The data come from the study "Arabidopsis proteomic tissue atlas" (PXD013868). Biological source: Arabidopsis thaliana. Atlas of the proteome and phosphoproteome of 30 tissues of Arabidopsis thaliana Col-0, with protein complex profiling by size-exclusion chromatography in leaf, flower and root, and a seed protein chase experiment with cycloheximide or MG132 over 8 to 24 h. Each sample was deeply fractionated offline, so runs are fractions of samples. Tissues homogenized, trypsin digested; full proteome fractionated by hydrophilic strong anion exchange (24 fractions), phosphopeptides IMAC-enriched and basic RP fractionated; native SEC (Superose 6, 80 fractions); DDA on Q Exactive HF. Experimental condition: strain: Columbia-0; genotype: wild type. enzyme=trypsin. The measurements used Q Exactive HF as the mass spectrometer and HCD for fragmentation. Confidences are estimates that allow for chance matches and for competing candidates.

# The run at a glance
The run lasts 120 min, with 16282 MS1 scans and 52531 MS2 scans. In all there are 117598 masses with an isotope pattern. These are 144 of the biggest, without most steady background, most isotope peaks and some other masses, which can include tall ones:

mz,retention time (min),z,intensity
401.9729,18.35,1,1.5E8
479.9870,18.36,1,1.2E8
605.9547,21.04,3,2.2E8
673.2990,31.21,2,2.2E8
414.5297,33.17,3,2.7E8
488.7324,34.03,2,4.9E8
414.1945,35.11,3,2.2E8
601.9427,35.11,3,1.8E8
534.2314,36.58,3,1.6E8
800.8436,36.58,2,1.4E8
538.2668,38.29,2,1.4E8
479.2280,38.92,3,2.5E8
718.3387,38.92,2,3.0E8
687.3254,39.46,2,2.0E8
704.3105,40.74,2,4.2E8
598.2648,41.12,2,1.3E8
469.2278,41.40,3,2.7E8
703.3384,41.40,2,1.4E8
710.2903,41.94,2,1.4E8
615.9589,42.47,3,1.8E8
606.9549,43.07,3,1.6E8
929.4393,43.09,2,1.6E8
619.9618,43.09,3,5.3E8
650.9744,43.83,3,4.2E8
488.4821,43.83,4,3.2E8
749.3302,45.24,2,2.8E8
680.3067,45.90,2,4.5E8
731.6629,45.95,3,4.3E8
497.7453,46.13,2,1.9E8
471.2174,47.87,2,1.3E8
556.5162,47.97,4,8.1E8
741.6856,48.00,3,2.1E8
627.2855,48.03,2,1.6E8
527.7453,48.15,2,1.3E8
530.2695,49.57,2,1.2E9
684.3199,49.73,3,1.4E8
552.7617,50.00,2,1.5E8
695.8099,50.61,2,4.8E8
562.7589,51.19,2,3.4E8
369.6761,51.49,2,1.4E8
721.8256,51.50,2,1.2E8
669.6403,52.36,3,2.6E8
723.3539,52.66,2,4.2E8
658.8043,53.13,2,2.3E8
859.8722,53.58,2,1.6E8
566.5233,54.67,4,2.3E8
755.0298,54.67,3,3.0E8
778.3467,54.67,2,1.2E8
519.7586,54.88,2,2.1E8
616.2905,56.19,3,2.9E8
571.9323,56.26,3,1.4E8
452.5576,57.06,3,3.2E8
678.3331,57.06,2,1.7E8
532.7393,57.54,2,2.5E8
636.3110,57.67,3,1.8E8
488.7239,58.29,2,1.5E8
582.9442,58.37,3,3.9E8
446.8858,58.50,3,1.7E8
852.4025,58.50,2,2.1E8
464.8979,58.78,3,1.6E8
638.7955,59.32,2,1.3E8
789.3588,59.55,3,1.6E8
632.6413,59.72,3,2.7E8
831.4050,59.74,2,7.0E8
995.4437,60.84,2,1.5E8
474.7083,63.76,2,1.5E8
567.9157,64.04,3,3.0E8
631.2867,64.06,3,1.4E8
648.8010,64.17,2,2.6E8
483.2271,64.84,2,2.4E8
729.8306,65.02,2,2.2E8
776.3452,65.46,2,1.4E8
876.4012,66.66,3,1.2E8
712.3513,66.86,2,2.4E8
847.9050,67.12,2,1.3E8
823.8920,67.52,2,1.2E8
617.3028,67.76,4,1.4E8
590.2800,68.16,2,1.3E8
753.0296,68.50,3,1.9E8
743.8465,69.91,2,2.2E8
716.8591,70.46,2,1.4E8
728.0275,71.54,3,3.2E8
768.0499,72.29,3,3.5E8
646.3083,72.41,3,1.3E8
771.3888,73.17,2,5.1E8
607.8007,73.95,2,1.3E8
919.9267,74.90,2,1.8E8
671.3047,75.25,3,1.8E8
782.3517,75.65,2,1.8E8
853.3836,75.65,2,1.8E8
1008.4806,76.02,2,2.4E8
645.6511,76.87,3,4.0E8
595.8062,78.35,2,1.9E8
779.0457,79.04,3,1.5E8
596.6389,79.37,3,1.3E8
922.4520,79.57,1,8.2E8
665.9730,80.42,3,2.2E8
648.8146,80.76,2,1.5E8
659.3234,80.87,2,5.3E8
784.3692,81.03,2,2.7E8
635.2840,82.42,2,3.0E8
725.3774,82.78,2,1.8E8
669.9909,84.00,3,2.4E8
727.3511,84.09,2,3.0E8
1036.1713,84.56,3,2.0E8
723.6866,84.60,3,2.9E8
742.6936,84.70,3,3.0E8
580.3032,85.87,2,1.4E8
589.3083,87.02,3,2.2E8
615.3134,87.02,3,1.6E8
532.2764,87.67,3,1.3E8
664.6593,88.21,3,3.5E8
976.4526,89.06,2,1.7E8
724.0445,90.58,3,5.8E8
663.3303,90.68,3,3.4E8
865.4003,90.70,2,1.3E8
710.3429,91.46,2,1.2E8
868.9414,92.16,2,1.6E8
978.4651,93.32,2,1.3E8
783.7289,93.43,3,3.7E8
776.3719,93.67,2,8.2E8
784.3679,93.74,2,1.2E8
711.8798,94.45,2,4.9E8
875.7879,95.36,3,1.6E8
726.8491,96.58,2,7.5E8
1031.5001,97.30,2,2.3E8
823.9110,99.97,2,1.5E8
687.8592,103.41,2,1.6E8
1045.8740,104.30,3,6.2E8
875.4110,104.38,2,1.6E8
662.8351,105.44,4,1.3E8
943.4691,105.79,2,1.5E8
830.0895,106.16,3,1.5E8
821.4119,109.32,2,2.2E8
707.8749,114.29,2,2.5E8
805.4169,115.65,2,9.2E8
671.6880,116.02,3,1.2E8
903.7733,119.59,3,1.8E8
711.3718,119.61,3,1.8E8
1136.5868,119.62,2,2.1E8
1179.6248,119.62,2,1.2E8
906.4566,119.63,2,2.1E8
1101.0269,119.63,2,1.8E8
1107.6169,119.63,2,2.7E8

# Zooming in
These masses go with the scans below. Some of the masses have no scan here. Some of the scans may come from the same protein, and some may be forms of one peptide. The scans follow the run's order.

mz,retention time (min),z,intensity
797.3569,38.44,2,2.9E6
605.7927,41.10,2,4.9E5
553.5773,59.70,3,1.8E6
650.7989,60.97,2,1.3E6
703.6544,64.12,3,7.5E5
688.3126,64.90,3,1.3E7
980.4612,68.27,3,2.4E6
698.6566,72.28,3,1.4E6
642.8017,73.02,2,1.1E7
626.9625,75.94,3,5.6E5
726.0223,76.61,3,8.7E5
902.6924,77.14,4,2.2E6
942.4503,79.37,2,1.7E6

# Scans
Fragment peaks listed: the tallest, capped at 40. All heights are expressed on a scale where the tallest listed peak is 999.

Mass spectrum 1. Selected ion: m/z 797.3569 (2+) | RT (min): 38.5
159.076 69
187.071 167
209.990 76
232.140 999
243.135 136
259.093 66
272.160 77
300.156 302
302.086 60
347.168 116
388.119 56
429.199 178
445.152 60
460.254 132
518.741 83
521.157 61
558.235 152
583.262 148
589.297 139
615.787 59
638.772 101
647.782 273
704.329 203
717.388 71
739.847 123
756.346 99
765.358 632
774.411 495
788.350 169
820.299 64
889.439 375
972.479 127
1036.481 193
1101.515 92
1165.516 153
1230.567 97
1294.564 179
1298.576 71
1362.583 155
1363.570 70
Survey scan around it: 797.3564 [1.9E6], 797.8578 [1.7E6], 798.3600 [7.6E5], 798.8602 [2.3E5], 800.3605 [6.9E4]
Annotation: nothing assigned
Possible peptides: no reliable match

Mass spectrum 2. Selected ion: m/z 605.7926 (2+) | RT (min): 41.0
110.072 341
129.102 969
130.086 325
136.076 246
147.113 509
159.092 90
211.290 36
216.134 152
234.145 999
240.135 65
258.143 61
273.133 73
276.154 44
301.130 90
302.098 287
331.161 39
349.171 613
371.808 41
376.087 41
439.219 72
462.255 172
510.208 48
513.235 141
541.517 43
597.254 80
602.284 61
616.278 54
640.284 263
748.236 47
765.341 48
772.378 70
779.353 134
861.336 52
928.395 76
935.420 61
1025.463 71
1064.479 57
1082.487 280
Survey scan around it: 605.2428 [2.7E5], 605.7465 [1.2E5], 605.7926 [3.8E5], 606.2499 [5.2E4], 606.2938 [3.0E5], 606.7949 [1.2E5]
Annotation: y1-H2O = 129.102, y1-NH3 = 130.086, imm(Y) = 136.076, y1 = 147.113, y2-H2O = 258.143, y2 = 276.154, y3 = 439.219, y7²⁺ = 513.235, y4 = 602.284, y5 = 765.341, b6 = 772.378, y6 = 928.395, b7 = 935.420, y7 = 1025.463, b8 = 1064.479, y8 = 1082.487
Possible peptides:
  KGPYYYYEK - firm
From: Prolyl endopeptidase (C24_LOCUS4033, A0A5S9WNP3)

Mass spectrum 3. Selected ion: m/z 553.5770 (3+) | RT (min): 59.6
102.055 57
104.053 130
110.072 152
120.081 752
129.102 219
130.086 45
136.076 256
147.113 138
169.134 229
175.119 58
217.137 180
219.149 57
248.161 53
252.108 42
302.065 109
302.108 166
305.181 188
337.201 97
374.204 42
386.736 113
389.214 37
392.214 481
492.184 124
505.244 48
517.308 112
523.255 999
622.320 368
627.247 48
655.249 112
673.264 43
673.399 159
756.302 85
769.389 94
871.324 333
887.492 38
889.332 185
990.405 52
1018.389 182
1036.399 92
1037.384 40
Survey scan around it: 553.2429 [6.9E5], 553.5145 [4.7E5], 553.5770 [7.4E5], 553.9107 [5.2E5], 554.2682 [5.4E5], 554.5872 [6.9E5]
Annotation: a1 = 102.055, imm(M) = 104.053, imm(H) = 110.072, imm(F) = 120.081, y1-H2O = 129.102, y1-NH3 = 130.086, imm(Y) = 136.076, y1 = 147.113, y2 = 248.161, internal NH = 252.108, y3 = 305.181, y4-H2O = 374.204, y4 = 392.214, b4-H2O = 492.184, y5-H2O = 505.244, y5 = 523.255, y6 = 622.320, b5-H2O = 655.249, b5 = 673.264, b13²⁺ = 756.302, y7 = 769.389, b7-H2O = 871.324, b7 = 889.332, b8-H2O = 1018.389, b8 = 1036.399
Possible peptides:
  EENHYTDFVMSGTK as its M+1 isotope - firm
From: Prolyl endopeptidase (C24_LOCUS4033, A0A5S9WNP3)

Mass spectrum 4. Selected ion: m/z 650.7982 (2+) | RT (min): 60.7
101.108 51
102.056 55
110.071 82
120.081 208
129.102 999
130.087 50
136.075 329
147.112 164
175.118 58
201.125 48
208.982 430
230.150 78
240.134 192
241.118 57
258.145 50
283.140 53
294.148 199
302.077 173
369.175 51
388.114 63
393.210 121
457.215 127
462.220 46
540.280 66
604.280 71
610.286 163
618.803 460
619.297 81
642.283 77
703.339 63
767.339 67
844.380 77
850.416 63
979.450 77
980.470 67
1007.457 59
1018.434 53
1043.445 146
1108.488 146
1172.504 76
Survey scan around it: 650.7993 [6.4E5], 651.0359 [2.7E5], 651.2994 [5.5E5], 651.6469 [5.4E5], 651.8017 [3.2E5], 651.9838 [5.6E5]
Annotation: a1 = 101.108, imm(E) = 102.056, imm(F) = 120.081, y1-H2O = 129.102, y1-NH3 = 130.087, imm(Y) = 136.075, y1 = 147.112, a2 = 230.150, b2-H2O = 240.134, b2-NH3 = 241.118, b2 = 258.145, y2 = 294.148, b3-H2O = 369.175, y3-CH4SO = 393.210, y3 = 457.215, y4-CH4SO = 540.280, y4 = 604.280, parent-CH4SO²⁺ = 618.803, parent-NH3²⁺ = 642.283, y5-CH4SO = 703.339, y5 = 767.339, b6 = 844.380, y6-CH4SO = 850.416, a7 = 979.450, b7 = 1007.457, y7 = 1043.445, y8 = 1172.504
Possible peptides:
  KEEFYFYM[Oxidation]K - firm
From: Prolyl endopeptidase (C24_LOCUS4033, A0A5S9WNP3)

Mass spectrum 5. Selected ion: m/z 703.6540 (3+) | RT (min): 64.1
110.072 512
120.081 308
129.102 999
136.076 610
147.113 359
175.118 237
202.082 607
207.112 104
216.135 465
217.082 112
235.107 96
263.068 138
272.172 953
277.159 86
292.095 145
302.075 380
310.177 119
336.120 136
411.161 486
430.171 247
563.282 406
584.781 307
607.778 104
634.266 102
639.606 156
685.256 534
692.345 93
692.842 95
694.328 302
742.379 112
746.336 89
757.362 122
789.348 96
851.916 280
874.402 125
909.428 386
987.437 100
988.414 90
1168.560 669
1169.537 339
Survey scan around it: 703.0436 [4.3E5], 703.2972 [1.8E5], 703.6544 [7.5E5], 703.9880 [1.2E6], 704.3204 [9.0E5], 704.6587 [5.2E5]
Annotation: imm(F) = 120.081, y1-H2O = 129.102, imm(Y) = 136.076, y1 = 147.113, b3 = 292.095, y2 = 310.177, internal DGY = 336.120, y9²⁺ = 584.781, y11²⁺ = 692.345, y11²⁺ 13C = 692.842, y14²⁺ = 851.916, y15²⁺ = 909.428, y9 = 1168.560
Possible peptides:
  SGM[Oxidation]DGYVSKPFEEENLYK - good
From: Histidine kinase 4 (AHK4, Q9C5U0)

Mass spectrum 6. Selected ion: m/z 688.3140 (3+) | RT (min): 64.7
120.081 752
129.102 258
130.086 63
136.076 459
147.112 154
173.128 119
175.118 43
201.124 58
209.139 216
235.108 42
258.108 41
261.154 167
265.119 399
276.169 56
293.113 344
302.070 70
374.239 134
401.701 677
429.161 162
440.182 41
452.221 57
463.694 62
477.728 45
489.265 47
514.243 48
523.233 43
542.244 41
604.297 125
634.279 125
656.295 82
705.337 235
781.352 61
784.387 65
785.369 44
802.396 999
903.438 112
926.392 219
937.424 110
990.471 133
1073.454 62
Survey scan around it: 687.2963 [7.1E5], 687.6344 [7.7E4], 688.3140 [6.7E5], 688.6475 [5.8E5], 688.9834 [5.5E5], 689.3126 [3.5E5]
Annotation: imm(F) = 120.081, y1-H2O = 129.102, y1-NH3 = 130.086, imm(Y) = 136.076, y1 = 147.112, internal FS = 235.108, y2 = 261.154, a2 = 265.119, internal FK = 276.169, b2 = 293.113, y3 = 374.239, y7²⁺ = 401.701, internal PTDD = 429.161, b3 = 440.182, y8²⁺ = 452.221, b7²⁺ = 463.694, y4 = 489.265, internal PTDDL = 542.244, y5 = 604.297, y6 = 705.337, y7-H2O = 784.387, y7-NH3 = 785.369, y7 = 802.396, y8 = 903.438, b7 = 926.392, y9 = 990.471, b8 = 1073.454
Possible peptides:
  YEFKQDDFSTPTDDLNK - firm
From: Protein phosphatase EYA (EYA, O82162)

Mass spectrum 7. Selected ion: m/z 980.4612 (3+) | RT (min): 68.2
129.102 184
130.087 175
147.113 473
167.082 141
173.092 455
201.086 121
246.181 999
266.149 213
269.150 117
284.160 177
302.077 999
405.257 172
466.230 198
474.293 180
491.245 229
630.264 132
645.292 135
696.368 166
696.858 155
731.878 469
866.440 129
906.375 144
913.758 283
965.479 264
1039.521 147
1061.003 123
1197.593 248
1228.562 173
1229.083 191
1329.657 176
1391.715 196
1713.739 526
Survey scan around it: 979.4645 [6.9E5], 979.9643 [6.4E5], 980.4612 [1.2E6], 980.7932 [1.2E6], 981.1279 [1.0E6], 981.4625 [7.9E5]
Annotation: y1-H2O = 129.102, y1-NH3 = 130.087, y1 = 147.113, a2 = 173.092, b2 = 201.086, internal APP = 266.149, internal PSV = 284.160, b5-H2O = 466.230, y4 = 491.245, y12²⁺ = 696.368, y13²⁺ = 731.878, y16²⁺ = 866.440, y25³⁺ = 913.758, y18²⁺ = 965.479, y10 = 1197.593, y22²⁺ = 1228.562, y12 = 1391.715
Possible peptides:
  AEPSVYDTM[Oxidation]PTGPDAPPEHVILDENTK - good
From: Prolyl endopeptidase (C24_LOCUS4033, A0A5S9WNP3)

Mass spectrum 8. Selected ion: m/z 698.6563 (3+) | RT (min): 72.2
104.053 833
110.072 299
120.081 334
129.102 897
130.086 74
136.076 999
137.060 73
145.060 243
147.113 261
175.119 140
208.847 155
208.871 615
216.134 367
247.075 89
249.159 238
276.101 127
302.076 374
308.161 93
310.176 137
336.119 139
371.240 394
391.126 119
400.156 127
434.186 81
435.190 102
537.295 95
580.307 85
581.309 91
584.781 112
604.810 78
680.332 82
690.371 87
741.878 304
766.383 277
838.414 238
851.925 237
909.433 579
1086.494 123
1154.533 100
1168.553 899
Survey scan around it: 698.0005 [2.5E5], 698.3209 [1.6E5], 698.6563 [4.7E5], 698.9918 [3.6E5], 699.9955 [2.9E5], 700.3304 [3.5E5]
Annotation: imm(M) = 104.053, imm(F) = 120.081, y1-H2O = 129.102, y1-NH3 = 130.086, imm(Y) = 136.076, b2 = 145.060, y1 = 147.113, internal SK = 216.134, internal MD = 247.075, b3 = 276.101, y2 = 310.176, internal DGY = 336.119, b4 = 391.126, internal DGYV = 435.190, y9²⁺ = 584.781, y12²⁺ = 741.878, y14²⁺ = 851.925, y15²⁺ = 909.433, y9 = 1168.553
Possible peptides:
  SGMDGYVSKPFEEENLYK as its M+1 isotope - good
From: Histidine kinase 4 (AHK4, Q9C5U0)

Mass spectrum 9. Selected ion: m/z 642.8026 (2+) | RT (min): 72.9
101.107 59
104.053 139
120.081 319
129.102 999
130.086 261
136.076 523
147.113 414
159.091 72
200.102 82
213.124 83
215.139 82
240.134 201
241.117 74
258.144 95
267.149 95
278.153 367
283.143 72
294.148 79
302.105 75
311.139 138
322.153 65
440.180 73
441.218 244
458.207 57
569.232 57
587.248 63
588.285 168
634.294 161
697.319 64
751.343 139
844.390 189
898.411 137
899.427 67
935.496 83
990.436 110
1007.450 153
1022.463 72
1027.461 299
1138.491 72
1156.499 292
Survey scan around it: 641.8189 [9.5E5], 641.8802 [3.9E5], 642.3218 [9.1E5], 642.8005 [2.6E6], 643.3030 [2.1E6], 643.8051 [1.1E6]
Compared with scan 4, the neutral mass is about 15.99 Da lighter. Shared peaks include that scan's b2, b6, b7 and y1. Shifted by that mass: that scan's y2 to 278.153, y3 to 441.218, y4 to 588.285, y5 to 751.343, y7 to 1027.461.
Annotation: a1 = 101.107, imm(M) = 104.053, imm(F) = 120.081, y1-H2O = 129.102, y1-NH3 = 130.086, imm(Y) = 136.076, y1 = 147.113, b2-H2O = 240.134, b2-NH3 = 241.117, b2 = 258.144, y2 = 278.153, internal FY-CO = 283.143, internal FY = 311.139, internal EFY = 440.180, y3 = 441.218, internal FYF = 458.207, internal EFYF = 587.248, y4 = 588.285, parent-NH3²⁺ = 634.294, b5 = 697.319, y5 = 751.343, b6 = 844.390, y6 = 898.411, b7-NH3 = 990.436, b7 = 1007.450, y7 = 1027.461, b8 = 1138.491, y8 = 1156.499
Possible peptides:
  KEEFYFYMK - firm
From: Prolyl endopeptidase (C24_LOCUS4033, A0A5S9WNP3)

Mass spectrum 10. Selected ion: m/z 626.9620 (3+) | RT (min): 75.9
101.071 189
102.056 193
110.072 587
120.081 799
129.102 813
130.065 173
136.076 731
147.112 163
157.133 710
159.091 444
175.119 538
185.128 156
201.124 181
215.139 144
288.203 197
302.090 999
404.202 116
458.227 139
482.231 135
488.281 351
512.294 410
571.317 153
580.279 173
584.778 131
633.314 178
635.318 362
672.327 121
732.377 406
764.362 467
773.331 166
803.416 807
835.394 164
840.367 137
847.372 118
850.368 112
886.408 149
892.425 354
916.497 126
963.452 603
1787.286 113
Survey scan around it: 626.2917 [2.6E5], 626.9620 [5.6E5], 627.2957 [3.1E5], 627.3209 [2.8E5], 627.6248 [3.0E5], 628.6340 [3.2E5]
Annotation: imm(Q) = 101.071, imm(E) = 102.056, y1 = 175.119, y2 = 288.203, b4 = 458.227, y4 = 488.281, y5-CH4SO = 571.317, y5 = 635.318, y6 = 764.362, b7 = 773.331, y14²⁺ = 840.367, b8 = 886.408, y7 = 892.425
Possible peptides:
  AKEEAEDLTQEM[Oxidation]AELR - firm
From: hypothetical protein (AT9943_LOCUS18609, A0A7G2FC03)

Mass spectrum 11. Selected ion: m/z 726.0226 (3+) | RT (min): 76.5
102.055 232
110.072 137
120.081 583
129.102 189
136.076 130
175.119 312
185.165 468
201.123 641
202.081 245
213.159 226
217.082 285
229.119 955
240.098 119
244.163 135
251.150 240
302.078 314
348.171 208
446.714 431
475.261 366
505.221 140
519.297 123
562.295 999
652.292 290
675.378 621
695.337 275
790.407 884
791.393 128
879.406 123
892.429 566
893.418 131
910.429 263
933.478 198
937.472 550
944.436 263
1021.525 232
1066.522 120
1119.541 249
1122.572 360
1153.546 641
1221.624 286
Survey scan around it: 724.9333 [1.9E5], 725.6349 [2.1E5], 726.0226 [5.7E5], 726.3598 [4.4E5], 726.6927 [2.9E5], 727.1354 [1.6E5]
Annotation: imm(E) = 102.055, imm(H) = 110.072, imm(F) = 120.081, y1 = 175.119, internal LV-CO = 185.165, internal SL = 201.123, internal SN = 202.081, internal LV = 213.159, internal SE = 217.082, internal DI = 229.119, b2 = 251.150, b6²⁺ = 348.171, b8-H2O²⁺ = 446.714, y4 = 475.261, y5 = 562.295, y6 = 675.378, b6 = 695.337, y7 = 790.407, b8 = 910.429, y8 = 937.472, y9 = 1066.522, y10 = 1153.546
Possible peptides:
  HLVSEEQSLSEFDISSNVR - firm
From: Histidine kinase 4 (AHK4, Q9C5U0)

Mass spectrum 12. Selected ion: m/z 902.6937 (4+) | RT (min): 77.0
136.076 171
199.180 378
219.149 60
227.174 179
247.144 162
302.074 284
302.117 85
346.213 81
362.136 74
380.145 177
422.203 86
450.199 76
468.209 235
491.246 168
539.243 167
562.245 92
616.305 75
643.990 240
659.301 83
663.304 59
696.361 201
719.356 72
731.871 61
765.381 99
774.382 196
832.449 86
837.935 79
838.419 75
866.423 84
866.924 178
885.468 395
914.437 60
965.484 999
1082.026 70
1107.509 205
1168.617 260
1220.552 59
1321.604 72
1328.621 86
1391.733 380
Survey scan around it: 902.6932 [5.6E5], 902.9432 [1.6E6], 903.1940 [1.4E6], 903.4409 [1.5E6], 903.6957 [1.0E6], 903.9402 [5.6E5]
Compared with scan 7, the neutral mass is about 668.38 Da heavier. Recurring here: that scan's y4, y12, y12²⁺, y13²⁺, y16²⁺ and y18²⁺.
Annotation: imm(Y) = 136.076, a2 = 199.180, b2 = 227.174, internal YDT-H2O = 362.136, internal YDT = 380.145, internal PTGPD = 468.209, y4 = 491.246, internal PTGPDA = 539.243, y18³⁺ = 643.990, y12²⁺ = 696.361, y6 = 719.356, y13²⁺ = 731.871, b14-H2O²⁺ = 765.381, b14²⁺ = 774.382, y7 = 832.449, y15²⁺ = 837.935, y16²⁺ = 866.423, b8 = 885.468, y18²⁺ = 965.484, b11 = 1168.617, y22²⁺ = 1220.552, y12 = 1391.733
Possible peptides:
  LITDNKAEPSVYDTMPTGPDAPPEHVILDENTK - good
From: Prolyl endopeptidase (C24_LOCUS4033, A0A5S9WNP3)

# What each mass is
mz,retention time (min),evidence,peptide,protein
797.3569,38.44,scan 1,unassigned,-
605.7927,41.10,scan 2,KGPYYYYEK,Prolyl endopeptidase (A0A5S9WNP3)
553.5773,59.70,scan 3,EENHYTDFVMSGTK as its M+1 isotope,Prolyl endopeptidase (A0A5S9WNP3)
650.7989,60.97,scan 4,KEEFYFYM[Oxidation]K,Prolyl endopeptidase (A0A5S9WNP3)
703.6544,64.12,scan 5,SGM[Oxidation]DGYVSKPFEEENLYK,AHK4
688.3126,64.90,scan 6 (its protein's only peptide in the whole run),YEFKQDDFSTPTDDLNK,EYA (rests on one peptide)
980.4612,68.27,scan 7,AEPSVYDTM[Oxidation]PTGPDAPPEHVILDENTK,Prolyl endopeptidase (A0A5S9WNP3)
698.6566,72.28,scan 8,SGMDGYVSKPFEEENLYK as its M+1 isotope,AHK4
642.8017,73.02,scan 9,KEEFYFYMK,Prolyl endopeptidase (A0A5S9WNP3)
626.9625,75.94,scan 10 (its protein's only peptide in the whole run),AKEEAEDLTQEM[Oxidation]AELR,hypothetical protein (A0A7G2FC03) (rests on one peptide)
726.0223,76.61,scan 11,HLVSEEQSLSEFDISSNVR,AHK4
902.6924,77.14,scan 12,LITDNKAEPSVYDTMPTGPDAPPEHVILDENTK,Prolyl endopeptidase (A0A5S9WNP3)
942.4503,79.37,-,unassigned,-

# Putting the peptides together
- Scans 2, 3, 4, 7, 9 and 12: 5 peptides of Prolyl endopeptidase (C24_LOCUS4033, A0A5S9WNP3). These scans cover residues 134-147, 172-180, 194-226 and 699-707 of its 797 residues.
- Scans 5, 8 and 11: 2 peptides of Histidine kinase 4 (AHK4, Q9C5U0). These scans cover residues 666-684 and 1048-1065 of its 1080 residues.